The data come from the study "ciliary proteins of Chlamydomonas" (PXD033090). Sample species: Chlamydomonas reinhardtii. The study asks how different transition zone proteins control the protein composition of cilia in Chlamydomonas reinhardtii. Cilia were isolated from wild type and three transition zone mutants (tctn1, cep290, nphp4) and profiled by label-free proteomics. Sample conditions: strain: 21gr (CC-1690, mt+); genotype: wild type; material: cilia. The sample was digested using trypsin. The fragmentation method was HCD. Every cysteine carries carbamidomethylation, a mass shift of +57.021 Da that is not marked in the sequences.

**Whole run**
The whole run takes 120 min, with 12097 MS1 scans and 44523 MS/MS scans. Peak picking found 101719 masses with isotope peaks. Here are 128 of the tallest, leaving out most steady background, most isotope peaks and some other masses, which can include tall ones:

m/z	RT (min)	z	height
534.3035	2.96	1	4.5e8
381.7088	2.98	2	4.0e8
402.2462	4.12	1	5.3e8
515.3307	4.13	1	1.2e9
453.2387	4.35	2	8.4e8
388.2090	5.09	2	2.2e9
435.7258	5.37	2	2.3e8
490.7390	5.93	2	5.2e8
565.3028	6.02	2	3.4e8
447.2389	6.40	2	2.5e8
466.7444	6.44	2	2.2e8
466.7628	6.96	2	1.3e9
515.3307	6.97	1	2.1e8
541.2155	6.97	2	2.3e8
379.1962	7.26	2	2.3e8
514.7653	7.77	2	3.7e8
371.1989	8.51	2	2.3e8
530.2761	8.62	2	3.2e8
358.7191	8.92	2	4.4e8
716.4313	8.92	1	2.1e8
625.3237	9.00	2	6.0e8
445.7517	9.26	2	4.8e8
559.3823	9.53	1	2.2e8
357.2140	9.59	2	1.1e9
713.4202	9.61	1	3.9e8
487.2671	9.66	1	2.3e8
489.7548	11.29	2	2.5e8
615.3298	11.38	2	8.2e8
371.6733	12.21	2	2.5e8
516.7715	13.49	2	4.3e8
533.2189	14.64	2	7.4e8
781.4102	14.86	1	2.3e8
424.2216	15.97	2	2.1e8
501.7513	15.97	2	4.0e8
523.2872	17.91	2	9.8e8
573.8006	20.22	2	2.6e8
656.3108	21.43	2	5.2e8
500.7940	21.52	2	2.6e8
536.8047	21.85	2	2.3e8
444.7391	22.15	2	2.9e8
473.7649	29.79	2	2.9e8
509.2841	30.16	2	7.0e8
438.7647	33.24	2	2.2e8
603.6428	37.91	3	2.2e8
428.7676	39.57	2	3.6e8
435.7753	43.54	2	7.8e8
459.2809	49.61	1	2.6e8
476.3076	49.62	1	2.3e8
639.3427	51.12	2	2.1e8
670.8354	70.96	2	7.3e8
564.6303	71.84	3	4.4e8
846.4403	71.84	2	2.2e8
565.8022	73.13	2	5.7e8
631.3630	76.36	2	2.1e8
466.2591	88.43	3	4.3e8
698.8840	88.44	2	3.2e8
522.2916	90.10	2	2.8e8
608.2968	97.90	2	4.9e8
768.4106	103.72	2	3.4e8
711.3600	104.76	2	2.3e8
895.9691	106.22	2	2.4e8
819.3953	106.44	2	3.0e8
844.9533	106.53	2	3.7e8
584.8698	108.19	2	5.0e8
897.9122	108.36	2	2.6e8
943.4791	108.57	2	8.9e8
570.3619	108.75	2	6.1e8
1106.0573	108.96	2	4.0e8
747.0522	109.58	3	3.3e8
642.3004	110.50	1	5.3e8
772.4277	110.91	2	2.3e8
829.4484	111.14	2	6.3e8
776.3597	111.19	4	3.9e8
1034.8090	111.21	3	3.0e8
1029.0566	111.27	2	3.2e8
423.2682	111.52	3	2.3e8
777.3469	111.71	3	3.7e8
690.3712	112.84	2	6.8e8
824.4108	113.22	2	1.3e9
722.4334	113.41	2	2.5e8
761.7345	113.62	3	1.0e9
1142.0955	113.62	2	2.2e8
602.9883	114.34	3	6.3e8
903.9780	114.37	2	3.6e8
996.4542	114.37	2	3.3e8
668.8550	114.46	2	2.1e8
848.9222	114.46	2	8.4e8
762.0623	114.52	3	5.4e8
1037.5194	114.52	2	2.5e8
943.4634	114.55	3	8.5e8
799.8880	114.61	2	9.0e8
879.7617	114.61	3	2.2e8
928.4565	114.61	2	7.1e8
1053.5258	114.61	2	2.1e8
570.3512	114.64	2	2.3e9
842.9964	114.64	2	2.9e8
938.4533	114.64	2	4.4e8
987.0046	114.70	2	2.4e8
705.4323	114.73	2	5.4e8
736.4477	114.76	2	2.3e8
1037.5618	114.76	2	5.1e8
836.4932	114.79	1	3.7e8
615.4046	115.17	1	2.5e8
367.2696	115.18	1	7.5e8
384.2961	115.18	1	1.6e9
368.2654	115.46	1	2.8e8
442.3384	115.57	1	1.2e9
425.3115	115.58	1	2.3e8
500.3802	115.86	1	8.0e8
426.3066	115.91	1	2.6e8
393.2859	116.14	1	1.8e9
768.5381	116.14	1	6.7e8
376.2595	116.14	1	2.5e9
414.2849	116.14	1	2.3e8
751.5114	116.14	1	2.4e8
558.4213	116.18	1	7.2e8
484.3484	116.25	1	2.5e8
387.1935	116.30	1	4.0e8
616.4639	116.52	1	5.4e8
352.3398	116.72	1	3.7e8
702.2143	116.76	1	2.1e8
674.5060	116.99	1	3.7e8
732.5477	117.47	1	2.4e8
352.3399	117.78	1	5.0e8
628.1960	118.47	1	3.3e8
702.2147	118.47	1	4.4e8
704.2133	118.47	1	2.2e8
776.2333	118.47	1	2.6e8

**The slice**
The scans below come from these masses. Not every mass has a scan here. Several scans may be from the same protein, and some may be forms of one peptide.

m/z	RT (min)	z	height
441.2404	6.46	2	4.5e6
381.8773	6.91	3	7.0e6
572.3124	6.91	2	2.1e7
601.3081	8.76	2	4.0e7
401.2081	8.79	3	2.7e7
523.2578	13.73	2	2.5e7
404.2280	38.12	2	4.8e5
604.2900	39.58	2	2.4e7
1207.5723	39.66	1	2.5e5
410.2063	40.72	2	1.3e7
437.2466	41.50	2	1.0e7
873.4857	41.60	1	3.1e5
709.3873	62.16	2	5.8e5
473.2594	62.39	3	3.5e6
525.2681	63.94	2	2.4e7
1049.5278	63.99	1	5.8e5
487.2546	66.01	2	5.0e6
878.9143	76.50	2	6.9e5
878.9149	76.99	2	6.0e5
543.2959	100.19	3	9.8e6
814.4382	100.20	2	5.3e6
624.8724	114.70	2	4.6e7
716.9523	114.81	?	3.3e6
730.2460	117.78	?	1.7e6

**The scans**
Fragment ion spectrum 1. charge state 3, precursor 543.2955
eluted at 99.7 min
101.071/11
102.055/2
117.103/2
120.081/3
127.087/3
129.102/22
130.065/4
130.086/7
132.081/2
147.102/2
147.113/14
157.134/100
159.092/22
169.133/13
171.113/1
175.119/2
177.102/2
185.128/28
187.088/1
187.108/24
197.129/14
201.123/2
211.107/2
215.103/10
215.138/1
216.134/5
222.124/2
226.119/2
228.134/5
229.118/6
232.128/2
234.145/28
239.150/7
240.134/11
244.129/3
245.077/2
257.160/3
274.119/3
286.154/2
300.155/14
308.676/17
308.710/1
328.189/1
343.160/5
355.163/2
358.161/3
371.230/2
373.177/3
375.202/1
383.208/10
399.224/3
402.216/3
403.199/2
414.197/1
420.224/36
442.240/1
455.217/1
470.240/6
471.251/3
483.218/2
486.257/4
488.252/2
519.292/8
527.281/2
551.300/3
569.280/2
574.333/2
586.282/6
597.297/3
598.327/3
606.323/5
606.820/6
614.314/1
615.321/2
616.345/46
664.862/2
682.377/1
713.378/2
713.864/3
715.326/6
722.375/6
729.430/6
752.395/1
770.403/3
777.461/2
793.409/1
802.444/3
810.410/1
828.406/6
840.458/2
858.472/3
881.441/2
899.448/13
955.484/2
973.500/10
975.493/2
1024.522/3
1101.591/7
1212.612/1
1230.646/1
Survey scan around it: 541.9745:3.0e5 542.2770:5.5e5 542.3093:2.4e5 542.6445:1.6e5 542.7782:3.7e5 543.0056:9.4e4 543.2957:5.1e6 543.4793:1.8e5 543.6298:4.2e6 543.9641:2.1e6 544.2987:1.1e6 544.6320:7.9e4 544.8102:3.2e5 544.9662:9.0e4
Ions assigned:
157.134	a2
616.345	y5
420.224	y3
234.145	y2
185.128	b2
187.108	int(DV-CO)
129.102	y1-H2O
159.092	Imm-W
308.676	y5^2
300.155	b3
147.113	y1
197.129	int(PV)
169.133	int(PV-CO)
899.448	b8
101.071	Imm-Q
215.103	int(DV)
973.500	y8
383.208	int(PVW)
519.292	y4
1101.591	y9
130.086	y1-NH3
470.240	int(PVWS)
722.375	y12^2
229.118	int(LD)
729.430	y6
606.820	y10-NH3^2
606.323	y10-H2O^2
216.134	y2-H2O
343.160	int(DVQ)
228.134	int(VQ)
486.257	int(KDEL)
770.403	b7
399.224	b4
551.300	y9^2
402.216	y3-H2O
257.160	int(QK)
858.472	y7
274.119	int(WS)
358.161	int(DEL)
244.129	int(KD)
713.864	y12-NH3^2
713.378	y12-H2O^2
403.199	y3-NH3
664.862	y11^2
527.281	b5
286.154	int(VW)
371.230	a4
102.055	Imm-E
881.441	b8-H2O
201.123	int(LD-CO)
245.077	int(DE)
955.484	y8-H2O
840.458	y7-H2O
752.395	b7-H2O
328.189	b6^2
Peptide call: ALDVQKDELPVWSK [0.99]
Source protein: Parkin-co-regulated gene product (PACRG, B1B601)

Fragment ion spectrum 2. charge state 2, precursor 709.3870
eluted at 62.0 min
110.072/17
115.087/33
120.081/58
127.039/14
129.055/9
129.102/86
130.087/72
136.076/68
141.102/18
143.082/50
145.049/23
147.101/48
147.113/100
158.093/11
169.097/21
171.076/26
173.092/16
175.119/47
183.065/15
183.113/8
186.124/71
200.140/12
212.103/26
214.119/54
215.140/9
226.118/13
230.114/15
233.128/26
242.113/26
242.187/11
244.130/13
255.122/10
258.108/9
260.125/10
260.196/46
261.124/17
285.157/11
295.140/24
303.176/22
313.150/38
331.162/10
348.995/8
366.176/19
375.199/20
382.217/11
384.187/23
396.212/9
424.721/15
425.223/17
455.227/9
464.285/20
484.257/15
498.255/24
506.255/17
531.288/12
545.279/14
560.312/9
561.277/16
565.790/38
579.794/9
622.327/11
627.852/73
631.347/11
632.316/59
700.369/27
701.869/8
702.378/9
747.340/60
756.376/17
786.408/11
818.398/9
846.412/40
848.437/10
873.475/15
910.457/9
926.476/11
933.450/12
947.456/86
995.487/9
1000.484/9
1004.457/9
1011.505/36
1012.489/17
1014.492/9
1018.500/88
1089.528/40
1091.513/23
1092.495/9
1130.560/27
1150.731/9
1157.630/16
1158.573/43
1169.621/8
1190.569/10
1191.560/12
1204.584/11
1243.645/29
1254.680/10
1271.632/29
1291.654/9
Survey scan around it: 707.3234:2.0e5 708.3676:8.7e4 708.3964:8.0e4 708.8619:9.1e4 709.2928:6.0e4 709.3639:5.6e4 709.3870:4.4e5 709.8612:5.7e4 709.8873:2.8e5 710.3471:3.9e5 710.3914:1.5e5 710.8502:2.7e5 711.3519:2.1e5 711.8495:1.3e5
Ions assigned:
147.113	y1
129.102	y1-H2O
627.852	y12^2
130.087	y1-NH3
136.076	Imm-Y
120.081	Imm-F
260.196	y2
1158.573	b11
313.150	int(NPT)
1011.505	b10
1271.632	b12
700.369	precursor-H2O^2
233.128	a2
295.140	int(NPT-H2O)
464.285	y4
756.376	b7
261.124	b2
425.223	int(GRPN)
506.255	b10^2
1157.630	y11
873.475	y8
545.279	b5
226.118	int(PAG)
382.217	int(PAGR)
242.187	y2-H2O
1254.680	y12
579.794	b11^2
Peptide call: YPAGRPNPTGFLK [0.99]
Source protein: Parkin-co-regulated gene product (PACRG, B1B601)
Probable co-eluting peptide: AASTAATVDAWAER, charge 2, m/z 710.35; its peaks: b2 143.082, y1 175.119, b3 230.114, b4 331.162, y3 375.199, y4 561.277, y5 632.316, y6 747.340, y7 846.412, y8 947.456, y9 1018.500, y10 1089.528

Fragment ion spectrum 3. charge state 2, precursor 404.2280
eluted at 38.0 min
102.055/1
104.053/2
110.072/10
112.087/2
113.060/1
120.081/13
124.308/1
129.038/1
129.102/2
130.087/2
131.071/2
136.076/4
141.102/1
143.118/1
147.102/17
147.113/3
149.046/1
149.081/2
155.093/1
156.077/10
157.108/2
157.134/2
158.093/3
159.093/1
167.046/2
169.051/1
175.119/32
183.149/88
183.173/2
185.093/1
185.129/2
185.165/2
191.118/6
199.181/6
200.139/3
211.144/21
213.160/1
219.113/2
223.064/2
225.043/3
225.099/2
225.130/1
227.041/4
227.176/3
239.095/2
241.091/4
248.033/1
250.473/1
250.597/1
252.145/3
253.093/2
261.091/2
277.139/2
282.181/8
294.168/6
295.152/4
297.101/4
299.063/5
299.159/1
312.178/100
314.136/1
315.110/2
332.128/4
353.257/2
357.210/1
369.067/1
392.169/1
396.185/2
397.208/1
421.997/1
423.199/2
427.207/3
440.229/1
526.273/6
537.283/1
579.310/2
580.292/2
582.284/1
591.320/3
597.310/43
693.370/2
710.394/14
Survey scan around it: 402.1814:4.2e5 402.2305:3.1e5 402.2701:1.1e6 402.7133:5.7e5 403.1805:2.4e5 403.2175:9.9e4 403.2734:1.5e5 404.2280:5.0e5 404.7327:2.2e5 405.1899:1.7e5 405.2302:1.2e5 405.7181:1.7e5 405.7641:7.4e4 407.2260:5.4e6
Ions assigned:
312.178	y2
183.149	a2
597.310	y5
175.119	y1
211.144	b2
710.394	y6
110.072	Imm-H
282.181	b3
526.273	y4
294.168	y2-H2O
295.152	y2-NH3
427.207	y3
158.093	y1-NH3
185.129	int(IA)
423.199	int(AVDH)
112.087	Imm-R-NH3
253.093	int(DH)
157.108	y1-H2O
157.134	int(IA-CO)
693.370	y6-NH3
225.099	int(DH-CO)
299.159	y5^2
Peptide call: PIAVDHR [0.99]
Source protein: Parkin-co-regulated gene product (PACRG, B1B601)

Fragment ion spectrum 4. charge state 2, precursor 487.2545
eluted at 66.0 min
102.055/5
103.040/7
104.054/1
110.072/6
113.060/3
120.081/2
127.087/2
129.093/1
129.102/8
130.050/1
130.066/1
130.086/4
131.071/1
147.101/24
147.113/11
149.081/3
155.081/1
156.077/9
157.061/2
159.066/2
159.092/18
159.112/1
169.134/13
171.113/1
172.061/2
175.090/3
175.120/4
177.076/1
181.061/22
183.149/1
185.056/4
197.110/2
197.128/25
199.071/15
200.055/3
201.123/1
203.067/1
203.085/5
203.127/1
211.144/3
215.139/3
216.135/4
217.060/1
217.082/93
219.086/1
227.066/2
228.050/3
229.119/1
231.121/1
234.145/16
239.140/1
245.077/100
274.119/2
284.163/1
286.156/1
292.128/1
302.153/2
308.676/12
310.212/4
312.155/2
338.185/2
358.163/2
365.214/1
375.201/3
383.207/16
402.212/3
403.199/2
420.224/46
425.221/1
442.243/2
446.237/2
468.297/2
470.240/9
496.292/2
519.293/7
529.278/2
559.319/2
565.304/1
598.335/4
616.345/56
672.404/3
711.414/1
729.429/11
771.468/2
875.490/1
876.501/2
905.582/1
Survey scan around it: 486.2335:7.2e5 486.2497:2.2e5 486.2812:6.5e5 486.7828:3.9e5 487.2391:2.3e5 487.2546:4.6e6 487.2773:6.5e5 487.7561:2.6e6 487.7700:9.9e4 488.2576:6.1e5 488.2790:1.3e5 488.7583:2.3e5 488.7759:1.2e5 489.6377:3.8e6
Compared with scan 1, this peptide measures about 654.37 Da lighter. Shared peaks include scan 1's y1, y2, y3, y4, y5, y5^2 and y6. Moved by the same mass: scan 1's b8 to 245.077 (b2 here).
Ions assigned:
245.077	b2
217.082	a2
616.345	y5
420.224	y3
197.128	int(PV)
159.092	Imm-W
383.207	int(PVW)
234.145	y2
169.134	int(PV-CO)
308.676	y5^2
729.429	y6
147.113	y1
470.240	int(PVWS)
129.102	y1-H2O
519.293	y4
102.055	Imm-E
310.212	int(LPV)
130.086	y1-NH3
598.335	y5-H2O
216.135	y2-H2O
402.212	y3-H2O
211.144	int(LP)
403.199	y3-NH3
274.119	int(WS)
358.163	b3
496.292	int(LPVW)
227.066	b2-H2O
365.214	y6^2
286.156	int(VW)
183.149	int(LP-CO)
711.414	y6-H2O
Peptide call: DELPVWSK [0.99]
Source protein: Parkin-co-regulated gene product (PACRG, B1B601)

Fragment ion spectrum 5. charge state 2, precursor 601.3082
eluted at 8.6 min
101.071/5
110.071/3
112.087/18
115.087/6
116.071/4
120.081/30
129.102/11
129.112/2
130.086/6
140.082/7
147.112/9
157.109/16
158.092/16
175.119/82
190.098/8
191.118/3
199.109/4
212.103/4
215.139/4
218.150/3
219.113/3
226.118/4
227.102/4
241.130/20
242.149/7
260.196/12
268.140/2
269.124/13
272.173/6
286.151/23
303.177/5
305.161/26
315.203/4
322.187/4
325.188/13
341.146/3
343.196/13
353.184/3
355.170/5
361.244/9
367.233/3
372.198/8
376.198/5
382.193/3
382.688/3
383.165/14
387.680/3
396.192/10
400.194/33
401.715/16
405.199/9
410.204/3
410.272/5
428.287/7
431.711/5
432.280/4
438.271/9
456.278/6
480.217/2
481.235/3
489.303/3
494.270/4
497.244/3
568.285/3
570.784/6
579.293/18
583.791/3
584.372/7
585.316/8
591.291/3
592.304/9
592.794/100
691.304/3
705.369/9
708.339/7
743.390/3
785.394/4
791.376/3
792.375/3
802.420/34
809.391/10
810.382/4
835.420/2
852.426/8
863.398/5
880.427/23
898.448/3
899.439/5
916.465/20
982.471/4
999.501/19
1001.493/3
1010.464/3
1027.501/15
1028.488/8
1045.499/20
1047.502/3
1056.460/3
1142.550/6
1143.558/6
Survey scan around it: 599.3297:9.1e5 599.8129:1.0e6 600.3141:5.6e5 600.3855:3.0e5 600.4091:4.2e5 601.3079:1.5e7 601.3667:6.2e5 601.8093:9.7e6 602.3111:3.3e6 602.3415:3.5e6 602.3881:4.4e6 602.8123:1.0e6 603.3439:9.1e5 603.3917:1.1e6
Ions assigned:
592.794	precursor-NH3^2
175.119	y1
802.420	y7
400.194	b3
120.081	Imm-F
305.161	y2-NH3
880.427	b8
286.151	b2
916.465	y8
1045.499	y9
999.501	a9
112.087	Imm-R-NH3
157.109	y1-H2O
158.092	y1-NH3
401.715	y7^2
1027.501	b9
383.165	b3-NH3
269.124	b2-NH3
396.192	b7-H2O^2
809.391	b7
592.304	precursor-H2O^2
405.199	b7^2
705.369	y6
372.198	a3
1028.488	y9-NH3
852.426	a8
708.339	b6
899.439	y8-NH3
863.398	b8-NH3
431.711	b8-H2O^2
376.198	y3-NH3
322.187	y2
785.394	y7-NH3
212.103	int(NP)
494.270	y4
591.291	y5-NH3
341.146	int(ENP)
792.375	b7-H2O M+1
791.376	b7-H2O
410.204	int(PPNT)
219.113	int(AF)
1010.464	b9-NH3
353.184	y6^2
191.118	int(AF-CO)
898.448	y8-H2O
497.244	b4
480.217	b4-NH3
268.140	b2-H2O
129.112	a1
Peptide call: RENPPNTAFR [0.99]
Source protein: Parkin-co-regulated gene product (PACRG, B1B601)

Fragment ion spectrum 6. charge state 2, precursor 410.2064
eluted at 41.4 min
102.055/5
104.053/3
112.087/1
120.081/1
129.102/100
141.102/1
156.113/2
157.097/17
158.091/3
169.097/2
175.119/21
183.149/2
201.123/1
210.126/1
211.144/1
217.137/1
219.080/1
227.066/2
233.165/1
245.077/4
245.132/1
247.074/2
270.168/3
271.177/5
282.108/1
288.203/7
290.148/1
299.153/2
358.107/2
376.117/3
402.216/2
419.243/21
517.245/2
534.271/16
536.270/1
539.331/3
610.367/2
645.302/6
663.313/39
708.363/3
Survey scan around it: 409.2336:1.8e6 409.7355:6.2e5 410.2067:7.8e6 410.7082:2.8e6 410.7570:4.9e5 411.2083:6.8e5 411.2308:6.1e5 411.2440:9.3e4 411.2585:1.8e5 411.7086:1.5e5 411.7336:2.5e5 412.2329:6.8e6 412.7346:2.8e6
Ions assigned:
129.102	a2
663.313	y5
175.119	y1
419.243	y3
157.097	b2
534.271	y4
288.203	y2
102.055	Imm-E
271.177	y2-NH3
245.077	int(ED)
104.053	Imm-M
376.117	int(EDM)
158.091	y1-NH3
358.107	int(EDM-H2O)
247.074	int(DM)
227.066	int(ED-H2O)
402.216	y3-NH3
517.245	y4-NH3
217.137	int(ML-CO)
112.087	Imm-R-NH3
219.080	int(DM-CO)
245.132	int(ML)
Peptide call: GVEDMLR [0.99]
Source protein: Parkin-co-regulated gene product (PACRG, B1B601)

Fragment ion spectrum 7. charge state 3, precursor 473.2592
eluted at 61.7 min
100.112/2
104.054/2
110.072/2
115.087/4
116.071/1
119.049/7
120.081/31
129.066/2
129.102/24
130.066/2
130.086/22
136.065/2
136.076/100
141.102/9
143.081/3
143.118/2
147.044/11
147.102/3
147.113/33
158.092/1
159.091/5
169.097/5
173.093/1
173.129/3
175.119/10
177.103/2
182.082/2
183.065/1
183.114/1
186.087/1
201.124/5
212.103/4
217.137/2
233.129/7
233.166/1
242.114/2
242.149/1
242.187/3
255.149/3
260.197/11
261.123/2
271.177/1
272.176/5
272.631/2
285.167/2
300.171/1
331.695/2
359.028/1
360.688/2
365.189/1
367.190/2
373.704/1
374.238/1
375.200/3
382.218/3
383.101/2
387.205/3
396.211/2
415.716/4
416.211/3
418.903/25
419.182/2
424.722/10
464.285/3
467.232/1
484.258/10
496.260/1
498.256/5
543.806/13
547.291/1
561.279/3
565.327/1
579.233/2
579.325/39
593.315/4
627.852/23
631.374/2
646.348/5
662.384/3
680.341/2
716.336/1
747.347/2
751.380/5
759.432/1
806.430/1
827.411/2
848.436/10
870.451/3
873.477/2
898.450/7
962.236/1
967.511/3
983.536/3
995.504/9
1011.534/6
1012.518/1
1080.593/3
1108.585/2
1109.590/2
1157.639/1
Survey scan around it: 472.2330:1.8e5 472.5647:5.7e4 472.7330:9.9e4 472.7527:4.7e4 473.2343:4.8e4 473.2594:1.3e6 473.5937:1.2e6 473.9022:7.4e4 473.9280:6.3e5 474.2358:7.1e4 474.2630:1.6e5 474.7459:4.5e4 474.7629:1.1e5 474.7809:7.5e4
Same neutral mass as scan 2, at another charge and at about the same time. The peaks in common include scan 2's b2, y1, y2, y4, y8, y11 and y12^2.
Ions assigned:
136.076	Imm-Y
579.325	y11^2
147.113	y1
120.081	Imm-F
418.903	y12^3
129.102	y1-H2O
627.852	y12^2
130.086	y1-NH3
543.806	y10^2
260.197	y2
141.102	int(PA-CO)
233.129	a2
169.097	int(PA)
593.315	int(PAGRPN)
212.103	int(PN)
382.218	int(PAGR)
464.285	y4
242.187	y2-H2O
662.384	y6
261.123	b2
873.477	y8
285.167	int(AGR)
331.695	y6^2
129.066	int(AG)
565.327	y5
1157.639	y11
Peptide call: YPAGRPNPTGFLK [0.99]
Source protein: Parkin-co-regulated gene product (PACRG, B1B601)

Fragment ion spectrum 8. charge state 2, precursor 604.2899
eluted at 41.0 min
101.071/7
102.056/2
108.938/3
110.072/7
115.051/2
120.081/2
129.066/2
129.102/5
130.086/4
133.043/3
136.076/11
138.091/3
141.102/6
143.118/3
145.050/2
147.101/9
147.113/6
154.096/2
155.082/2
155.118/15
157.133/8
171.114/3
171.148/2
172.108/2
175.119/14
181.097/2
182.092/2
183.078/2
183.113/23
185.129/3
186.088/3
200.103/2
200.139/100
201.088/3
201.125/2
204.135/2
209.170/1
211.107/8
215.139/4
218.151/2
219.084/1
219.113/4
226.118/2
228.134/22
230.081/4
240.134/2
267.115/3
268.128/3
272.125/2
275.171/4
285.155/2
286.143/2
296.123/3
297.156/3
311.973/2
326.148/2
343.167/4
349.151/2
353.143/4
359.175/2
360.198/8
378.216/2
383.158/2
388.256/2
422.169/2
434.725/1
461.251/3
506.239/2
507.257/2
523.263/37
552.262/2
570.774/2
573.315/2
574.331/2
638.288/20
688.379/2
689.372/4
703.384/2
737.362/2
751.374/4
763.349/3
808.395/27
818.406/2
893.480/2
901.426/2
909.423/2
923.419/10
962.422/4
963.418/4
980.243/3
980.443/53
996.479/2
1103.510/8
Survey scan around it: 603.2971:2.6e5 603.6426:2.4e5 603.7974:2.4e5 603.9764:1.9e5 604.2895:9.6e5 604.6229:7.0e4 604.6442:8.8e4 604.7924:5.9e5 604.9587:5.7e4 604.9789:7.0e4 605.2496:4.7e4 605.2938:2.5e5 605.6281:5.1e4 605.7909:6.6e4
Ions assigned:
200.139	a2
980.443	y9
523.263	y4
808.395	y7
228.134	b2
638.288	y5
175.119	y1
136.076	Imm-Y
923.419	y8
211.107	b2-NH3
360.198	y3
101.071	Imm-Q
963.418	y9-NH3
751.374	y6
962.422	y9-H2O
268.128	b3-NH3
143.118	int(LG-CO)
171.114	int(LG)
186.088	int(GQ)
285.155	b3
506.239	y4-NH3
383.158	b4-NH3
349.151	int(YGQ)
Peptide call: NLGDGIDYGQR [0.99]
Source protein: Parkin-co-regulated gene product (PACRG, B1B601)

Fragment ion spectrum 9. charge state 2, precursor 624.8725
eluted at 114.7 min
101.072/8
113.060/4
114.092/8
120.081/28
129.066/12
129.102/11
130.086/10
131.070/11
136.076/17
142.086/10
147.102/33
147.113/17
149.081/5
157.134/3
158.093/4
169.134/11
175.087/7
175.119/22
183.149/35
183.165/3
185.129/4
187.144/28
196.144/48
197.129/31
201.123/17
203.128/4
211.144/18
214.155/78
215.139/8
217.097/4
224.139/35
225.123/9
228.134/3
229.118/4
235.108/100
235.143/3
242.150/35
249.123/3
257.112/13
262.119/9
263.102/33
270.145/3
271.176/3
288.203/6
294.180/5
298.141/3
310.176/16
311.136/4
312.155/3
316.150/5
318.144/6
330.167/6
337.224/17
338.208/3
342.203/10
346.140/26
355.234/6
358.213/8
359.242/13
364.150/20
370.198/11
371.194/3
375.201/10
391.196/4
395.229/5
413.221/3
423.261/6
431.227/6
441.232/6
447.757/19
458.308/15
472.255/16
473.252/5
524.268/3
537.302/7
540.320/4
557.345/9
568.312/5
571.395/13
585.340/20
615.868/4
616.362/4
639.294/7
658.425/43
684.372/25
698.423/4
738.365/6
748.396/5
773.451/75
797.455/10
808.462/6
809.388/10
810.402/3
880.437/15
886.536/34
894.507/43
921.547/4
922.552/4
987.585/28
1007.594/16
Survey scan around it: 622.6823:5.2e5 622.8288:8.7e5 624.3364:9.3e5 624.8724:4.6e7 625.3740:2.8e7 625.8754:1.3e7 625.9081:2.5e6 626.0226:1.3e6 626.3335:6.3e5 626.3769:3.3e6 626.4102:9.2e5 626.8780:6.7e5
Ions assigned:
214.155	a2
894.507	y7
242.150	b2
224.139	b2-H2O
120.081	Imm-F
684.372	y5
585.340	int(PIFNL)
447.757	y7^2
147.113	y1
136.076	Imm-Y
337.224	b3-H2O
310.176	y2
1007.594	y8
472.255	int(PIFN)
129.102	y1-H2O
130.086	y1-NH3
797.455	y6
375.201	int(IFN)
225.123	b2-NH3
358.213	int(PIF)
101.072	a1
537.302	y4
423.261	y3
355.234	b3
616.362	precursor-NH3^2
615.868	precursor-H2O^2
391.196	int(NLY)
922.552	b8-H2O M+1
921.547	b8-H2O
338.208	b3-NH3
Peptide call: QILPIFNLYK [0.99]
Source protein: Parkin-co-regulated gene product (PACRG, B1B601)

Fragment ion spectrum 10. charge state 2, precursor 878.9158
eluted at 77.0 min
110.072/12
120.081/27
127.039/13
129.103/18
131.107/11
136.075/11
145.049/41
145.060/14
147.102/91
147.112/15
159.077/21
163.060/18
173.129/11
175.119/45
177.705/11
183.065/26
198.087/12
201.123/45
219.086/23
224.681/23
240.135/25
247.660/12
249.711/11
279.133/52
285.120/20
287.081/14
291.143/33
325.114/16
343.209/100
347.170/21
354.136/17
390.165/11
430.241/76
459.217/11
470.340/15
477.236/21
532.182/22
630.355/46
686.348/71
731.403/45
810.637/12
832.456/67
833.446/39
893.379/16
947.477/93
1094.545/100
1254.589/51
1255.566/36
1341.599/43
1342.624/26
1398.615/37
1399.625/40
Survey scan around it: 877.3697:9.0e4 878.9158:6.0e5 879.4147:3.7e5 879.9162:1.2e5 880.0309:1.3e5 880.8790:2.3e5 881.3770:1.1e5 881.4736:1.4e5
Ions assigned:
1094.545	y10
343.209	y3
947.477	y9
430.241	y4
832.456	y8
1254.589	y11
630.355	y6
731.403	y7
175.119	y1
201.123	b2
1341.599	y12
1399.625	y13 M+1
1398.615	y13
120.081	Imm-F
240.135	b3-H2O
159.077	int(GT)
145.060	int(SG)
173.129	a2
Peptide call: LSGTGSCFDTTSLSPAR [0.99]
Source protein: Parkin-co-regulated gene product (PACRG, B1B601)

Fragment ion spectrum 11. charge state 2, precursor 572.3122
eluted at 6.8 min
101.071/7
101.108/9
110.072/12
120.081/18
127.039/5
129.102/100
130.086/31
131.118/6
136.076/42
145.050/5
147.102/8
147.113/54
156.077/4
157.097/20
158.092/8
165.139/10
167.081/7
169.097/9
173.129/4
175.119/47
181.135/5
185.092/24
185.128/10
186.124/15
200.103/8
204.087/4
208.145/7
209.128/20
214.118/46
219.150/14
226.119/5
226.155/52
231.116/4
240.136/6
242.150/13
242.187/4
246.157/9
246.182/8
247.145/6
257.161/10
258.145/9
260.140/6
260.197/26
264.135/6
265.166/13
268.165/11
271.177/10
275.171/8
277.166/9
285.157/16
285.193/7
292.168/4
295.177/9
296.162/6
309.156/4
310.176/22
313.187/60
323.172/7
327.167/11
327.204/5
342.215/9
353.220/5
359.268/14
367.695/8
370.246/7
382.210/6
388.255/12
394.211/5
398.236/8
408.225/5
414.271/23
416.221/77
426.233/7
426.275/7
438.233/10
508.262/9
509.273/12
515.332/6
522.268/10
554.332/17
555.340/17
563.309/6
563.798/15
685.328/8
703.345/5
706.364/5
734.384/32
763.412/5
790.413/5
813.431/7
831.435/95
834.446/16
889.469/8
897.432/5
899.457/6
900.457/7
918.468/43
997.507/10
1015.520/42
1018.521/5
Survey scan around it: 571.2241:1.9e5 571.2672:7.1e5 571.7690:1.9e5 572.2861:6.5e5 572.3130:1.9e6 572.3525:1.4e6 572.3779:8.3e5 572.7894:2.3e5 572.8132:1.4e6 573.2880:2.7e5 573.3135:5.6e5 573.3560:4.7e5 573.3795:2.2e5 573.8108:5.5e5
Ions assigned:
129.102	y1-H2O
831.435	y8
416.221	y8^2
313.187	b3
147.113	y1
226.155	b2
918.468	y9
136.076	Imm-Y
1015.520	y10
734.384	y7
130.086	y1-NH3
185.092	int(PS)
310.176	y2
157.097	int(PS-CO)
209.128	b2-NH3
834.446	b9
563.798	precursor-NH3^2
509.273	y5
522.268	int(PPQAGA)
997.507	b10
438.233	y4
508.262	y10^2
295.177	b3-H2O
101.108	a1
367.695	y7^2
200.103	int(QA)
101.071	Imm-Q
167.081	int(PS-H2O)
285.193	a3
323.172	int(PPQ)
900.457	y9-H2O
208.145	b2-H2O
296.162	b3-NH3
563.309	precursor-H2O^2
382.210	b8^2
226.119	int(PQ)
763.412	b8
394.211	int(PPQA)
292.168	y2-H2O
Peptide call: KPSPPQAGAYK [0.99]
Source protein: Parkin-co-regulated gene product (PACRG, B1B601)

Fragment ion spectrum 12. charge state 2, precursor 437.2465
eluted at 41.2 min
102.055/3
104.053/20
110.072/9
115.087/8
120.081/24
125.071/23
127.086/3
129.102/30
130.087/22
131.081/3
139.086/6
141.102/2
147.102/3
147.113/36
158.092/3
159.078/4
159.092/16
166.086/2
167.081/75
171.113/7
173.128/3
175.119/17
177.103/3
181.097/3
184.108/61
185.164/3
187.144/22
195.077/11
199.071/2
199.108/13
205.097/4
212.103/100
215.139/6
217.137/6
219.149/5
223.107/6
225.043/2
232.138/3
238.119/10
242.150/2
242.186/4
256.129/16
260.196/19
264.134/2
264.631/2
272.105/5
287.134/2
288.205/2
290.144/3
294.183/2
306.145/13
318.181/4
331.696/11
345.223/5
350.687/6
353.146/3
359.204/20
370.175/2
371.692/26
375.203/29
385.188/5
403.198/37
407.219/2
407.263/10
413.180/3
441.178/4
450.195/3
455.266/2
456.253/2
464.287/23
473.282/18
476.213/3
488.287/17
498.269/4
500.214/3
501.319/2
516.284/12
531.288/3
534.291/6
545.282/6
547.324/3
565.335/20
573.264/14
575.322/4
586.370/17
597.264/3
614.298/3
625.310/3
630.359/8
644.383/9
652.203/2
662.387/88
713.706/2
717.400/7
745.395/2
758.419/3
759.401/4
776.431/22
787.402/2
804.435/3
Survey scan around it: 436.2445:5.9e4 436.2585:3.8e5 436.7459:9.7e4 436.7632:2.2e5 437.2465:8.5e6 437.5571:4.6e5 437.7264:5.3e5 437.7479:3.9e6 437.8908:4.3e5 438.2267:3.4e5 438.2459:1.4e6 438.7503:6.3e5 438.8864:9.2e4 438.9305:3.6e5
Compared with scan 7, this peptide measures about 544.28 Da lighter. Recurring here: scan 7's y1, y2, y4, y5, y6 and y6^2.
Ions assigned:
212.103	b2
662.387	y6
184.108	a2
403.198	int(PTGF)
147.113	y1
129.102	y1-H2O
120.081	Imm-F
464.287	y4
130.087	y1-NH3
776.431	y7
565.335	y5
260.196	y2
256.129	int(PTG)
306.145	int(TGF)
199.108	int(PT)
516.284	int(PTGFL)
331.696	y6^2
195.077	b2-NH3
407.263	y3
238.119	int(PTG-H2O)
644.383	y6-H2O
171.113	int(PT-CO)
759.401	y7-NH3
242.186	y2-H2O
159.078	int(TG)
318.181	int(GFL)
205.097	int(GF)
450.195	b5-NH3
131.081	int(TG-CO)
597.264	b6-NH3
547.324	y5-H2O
181.097	int(PT-H2O)
177.103	int(GF-CO)
758.419	y7-H2O
614.298	b6
370.175	int(NPTG)
Peptide call: PNPTGFLK [0.99]
Source protein: Parkin-co-regulated gene product (PACRG, B1B601)

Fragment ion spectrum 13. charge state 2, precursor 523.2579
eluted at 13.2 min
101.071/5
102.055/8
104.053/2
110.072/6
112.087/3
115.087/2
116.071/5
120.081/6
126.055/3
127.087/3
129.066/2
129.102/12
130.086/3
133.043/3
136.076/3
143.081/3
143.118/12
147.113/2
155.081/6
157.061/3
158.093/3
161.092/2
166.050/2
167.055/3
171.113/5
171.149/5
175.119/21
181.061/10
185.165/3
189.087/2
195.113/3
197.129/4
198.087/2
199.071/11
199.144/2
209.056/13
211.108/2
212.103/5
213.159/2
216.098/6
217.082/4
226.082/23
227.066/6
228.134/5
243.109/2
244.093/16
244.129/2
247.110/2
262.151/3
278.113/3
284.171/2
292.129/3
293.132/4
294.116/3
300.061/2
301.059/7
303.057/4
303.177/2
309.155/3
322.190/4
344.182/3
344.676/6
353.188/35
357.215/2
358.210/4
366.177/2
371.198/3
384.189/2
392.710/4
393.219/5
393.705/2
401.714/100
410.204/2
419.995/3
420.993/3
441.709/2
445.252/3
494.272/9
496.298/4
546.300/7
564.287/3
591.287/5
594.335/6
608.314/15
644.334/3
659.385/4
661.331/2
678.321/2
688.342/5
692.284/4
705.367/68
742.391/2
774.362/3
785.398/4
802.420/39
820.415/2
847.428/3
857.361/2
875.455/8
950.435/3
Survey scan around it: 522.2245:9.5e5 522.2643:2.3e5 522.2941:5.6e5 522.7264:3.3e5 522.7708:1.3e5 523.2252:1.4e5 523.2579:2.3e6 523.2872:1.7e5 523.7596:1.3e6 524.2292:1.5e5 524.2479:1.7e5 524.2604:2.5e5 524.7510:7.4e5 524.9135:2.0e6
Relative to scan 5, this peptide measures about 156.10 Da lighter. Shared peaks include scan 5's y1, y2, y4, y6, y6^2, y7 and y7^2. Moved by the same mass: that scan's b3 to 244.093 (b2 here).
Ions assigned:
401.714	y7^2
705.367	y6
802.420	y7
353.188	y6^2
226.082	b2-H2O
175.119	y1
244.093	b2
608.314	y5
494.272	y4
102.055	a1
216.098	a2
227.066	b2-NH3
120.081	Imm-F
344.676	y6-NH3^2
212.103	int(NP)
688.342	y6-NH3
591.287	y5-NH3
785.398	y7-NH3
322.190	y2
392.710	y7-H2O^2
309.155	int(NPP)
344.182	y6-H2O^2
158.093	y1-NH3
112.087	Imm-R-NH3
195.113	int(PP)
410.204	int(PPNT)
384.189	int(PNTA)
Peptide call: ENPPNTAFR [0.99]
Source protein: Parkin-co-regulated gene product (PACRG, B1B601)

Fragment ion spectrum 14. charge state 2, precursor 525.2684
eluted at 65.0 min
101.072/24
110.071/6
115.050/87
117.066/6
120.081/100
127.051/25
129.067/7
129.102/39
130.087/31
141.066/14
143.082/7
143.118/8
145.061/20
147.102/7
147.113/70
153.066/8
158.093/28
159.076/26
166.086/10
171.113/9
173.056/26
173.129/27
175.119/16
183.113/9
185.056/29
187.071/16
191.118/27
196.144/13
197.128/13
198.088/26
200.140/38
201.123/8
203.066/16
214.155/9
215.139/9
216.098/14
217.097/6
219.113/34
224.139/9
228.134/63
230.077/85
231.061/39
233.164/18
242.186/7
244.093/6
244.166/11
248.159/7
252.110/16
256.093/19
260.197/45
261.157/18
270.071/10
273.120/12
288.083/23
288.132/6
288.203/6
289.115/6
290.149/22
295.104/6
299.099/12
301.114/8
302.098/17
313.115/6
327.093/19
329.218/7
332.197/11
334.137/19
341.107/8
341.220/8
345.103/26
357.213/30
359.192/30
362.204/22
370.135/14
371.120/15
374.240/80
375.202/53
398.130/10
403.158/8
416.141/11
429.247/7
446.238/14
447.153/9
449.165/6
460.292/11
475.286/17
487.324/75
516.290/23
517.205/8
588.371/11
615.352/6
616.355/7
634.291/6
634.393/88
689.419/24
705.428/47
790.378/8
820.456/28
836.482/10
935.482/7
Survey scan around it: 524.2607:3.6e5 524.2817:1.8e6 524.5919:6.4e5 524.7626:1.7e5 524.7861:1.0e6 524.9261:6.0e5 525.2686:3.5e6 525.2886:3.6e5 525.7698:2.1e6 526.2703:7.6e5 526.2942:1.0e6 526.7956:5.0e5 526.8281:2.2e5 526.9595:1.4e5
Ions assigned:
120.081	Imm-F
634.393	y5
115.050	b2
230.077	b3
374.240	y3
487.324	y4
147.113	y1
375.202	int(FIN)
705.428	y6
260.197	y2
129.102	y1-H2O
130.087	y1-NH3
357.213	y3-NH3
820.456	y7
345.103	b4
288.083	int(GDD)
327.093	b4-H2O
334.137	int(DAF)
302.098	int(DDA)
446.238	int(AFIN)
416.141	b5
332.197	int(AFI)
398.130	b5-H2O
341.220	int(INI)
242.186	y2-H2O
935.482	y8
449.165	int(DDAF)
Peptide call: GGDDAFINIK [0.99]
Source protein: Parkin-co-regulated gene product (PACRG, B1B601)

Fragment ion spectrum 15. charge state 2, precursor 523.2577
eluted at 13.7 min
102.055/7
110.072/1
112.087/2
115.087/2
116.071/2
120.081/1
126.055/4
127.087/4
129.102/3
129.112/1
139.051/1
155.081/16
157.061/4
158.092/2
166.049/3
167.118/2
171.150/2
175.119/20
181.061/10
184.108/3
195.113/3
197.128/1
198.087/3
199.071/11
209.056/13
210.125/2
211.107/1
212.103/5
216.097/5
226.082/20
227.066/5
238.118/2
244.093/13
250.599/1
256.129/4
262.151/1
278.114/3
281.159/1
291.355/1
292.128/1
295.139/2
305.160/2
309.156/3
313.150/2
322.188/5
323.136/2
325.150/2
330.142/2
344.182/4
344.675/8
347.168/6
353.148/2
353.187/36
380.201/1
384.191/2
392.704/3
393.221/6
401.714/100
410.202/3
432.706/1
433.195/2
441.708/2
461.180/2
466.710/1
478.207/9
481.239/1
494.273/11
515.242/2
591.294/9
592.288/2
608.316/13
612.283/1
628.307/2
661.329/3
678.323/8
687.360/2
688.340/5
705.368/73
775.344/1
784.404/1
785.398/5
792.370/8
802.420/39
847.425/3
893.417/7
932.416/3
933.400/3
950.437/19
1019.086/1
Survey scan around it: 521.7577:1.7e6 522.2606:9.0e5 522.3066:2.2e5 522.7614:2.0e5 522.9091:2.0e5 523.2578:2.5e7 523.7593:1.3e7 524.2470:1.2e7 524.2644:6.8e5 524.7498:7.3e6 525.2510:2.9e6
Same precursor as scan 13. Recurring here: that scan's y1, y2, y4, y5, y6, y6^2, y7 and y7^2.
Ions assigned:
401.714	y7^2
705.368	y6
802.420	y7
353.187	y6^2
175.119	y1
226.082	b2-H2O
244.093	b2
608.316	y5
494.273	y4
591.294	y5-NH3
344.675	y6-NH3^2
102.055	a1
393.221	y3
227.066	b2-NH3
212.103	int(NP)
216.097	a2
785.398	y7-NH3
322.188	y2
688.340	y6-NH3
344.182	y6-H2O^2
309.156	int(NPP)
410.202	int(PPNT)
392.704	y7-H2O^2
184.108	int(NP-CO)
195.113	int(PP)
158.092	y1-NH3
305.160	y2-NH3
687.360	y6-H2O
323.136	b3-H2O
628.307	int(PPNTAF)
112.087	Imm-R-NH3
313.150	a3
167.118	int(PP-CO)
784.404	y7-H2O
120.081	Imm-F
481.239	int(PPNTA)
Peptide call: ENPPNTAFR [0.99]
Source protein: Parkin-co-regulated gene product (PACRG, B1B601)

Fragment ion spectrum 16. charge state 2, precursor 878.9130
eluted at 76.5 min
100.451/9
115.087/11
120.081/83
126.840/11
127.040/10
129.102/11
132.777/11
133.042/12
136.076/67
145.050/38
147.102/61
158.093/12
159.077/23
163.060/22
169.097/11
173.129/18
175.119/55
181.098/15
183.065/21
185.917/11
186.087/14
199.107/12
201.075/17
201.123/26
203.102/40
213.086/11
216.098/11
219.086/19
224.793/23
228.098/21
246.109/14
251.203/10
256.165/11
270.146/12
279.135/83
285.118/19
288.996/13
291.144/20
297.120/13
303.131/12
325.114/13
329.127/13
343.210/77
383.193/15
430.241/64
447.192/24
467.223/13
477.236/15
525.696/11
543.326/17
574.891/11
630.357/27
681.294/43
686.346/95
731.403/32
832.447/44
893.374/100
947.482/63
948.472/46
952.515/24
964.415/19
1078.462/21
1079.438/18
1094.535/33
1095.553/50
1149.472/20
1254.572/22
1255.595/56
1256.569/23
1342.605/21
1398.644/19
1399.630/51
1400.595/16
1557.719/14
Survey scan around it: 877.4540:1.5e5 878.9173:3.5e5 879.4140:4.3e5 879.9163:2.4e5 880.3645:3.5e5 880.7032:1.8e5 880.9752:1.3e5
The same precursor as scan 10. Shared peaks include that scan's y4, y6, y7, y8, y9, y10, y11 and y13.
Ions assigned:
120.081	Imm-F
343.210	y3
430.241	y4
947.482	y9
175.119	y1
832.447	y8
1094.535	y10
731.403	y7
630.357	y6
201.123	b2
1254.572	y11
228.098	int(SGT-H2O)
1398.644	y13
173.129	a2
543.326	y5
246.109	int(SGT)
158.093	y1-NH3
303.131	int(SGTG)
133.042	Imm-C(cam)
216.098	int(GTG)
Peptide call: LSGTGSCFDTTSLSPAR [0.99]
Source protein: Parkin-co-regulated gene product (PACRG, B1B601)

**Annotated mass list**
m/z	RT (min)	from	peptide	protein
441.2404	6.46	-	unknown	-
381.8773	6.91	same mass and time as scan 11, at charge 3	KPSPPQAGAYK	PACRG
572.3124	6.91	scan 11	KPSPPQAGAYK	PACRG
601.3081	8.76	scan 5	RENPPNTAFR	PACRG
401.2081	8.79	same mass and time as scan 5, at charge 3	RENPPNTAFR	PACRG
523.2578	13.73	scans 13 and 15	ENPPNTAFR	PACRG
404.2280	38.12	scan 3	PIAVDHR	PACRG
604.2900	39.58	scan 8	NLGDGIDYGQR	PACRG
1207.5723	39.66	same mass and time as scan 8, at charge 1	NLGDGIDYGQR	PACRG
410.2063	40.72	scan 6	GVEDMLR	PACRG
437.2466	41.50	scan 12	PNPTGFLK	PACRG
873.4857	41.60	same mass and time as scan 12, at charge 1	PNPTGFLK	PACRG
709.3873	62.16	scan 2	YPAGRPNPTGFLK	PACRG
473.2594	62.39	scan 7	YPAGRPNPTGFLK	PACRG
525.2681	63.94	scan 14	GGDDAFINIK	PACRG
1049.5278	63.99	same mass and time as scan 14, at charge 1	GGDDAFINIK	PACRG
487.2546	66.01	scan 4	DELPVWSK	PACRG
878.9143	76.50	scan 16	LSGTGSCFDTTSLSPAR	PACRG
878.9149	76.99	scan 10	LSGTGSCFDTTSLSPAR	PACRG
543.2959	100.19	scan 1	ALDVQKDELPVWSK	PACRG
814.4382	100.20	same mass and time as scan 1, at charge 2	ALDVQKDELPVWSK	PACRG
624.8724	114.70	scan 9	QILPIFNLYK	PACRG
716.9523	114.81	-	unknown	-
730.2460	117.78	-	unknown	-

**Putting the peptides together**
- Scans 1, 2, 3, 4, 5, 6, 7, 8, 9, 10, 11, 12, 13, 14, 15 and 16: 13 peptides of Parkin-co-regulated gene product (PACRG, B1B601). These scans cover residues 29-45, 51-64, 71-83, 101-111, 113-122, 131-137, 179-185, 241-250, 255-265 and 285-294 of its 307 residues.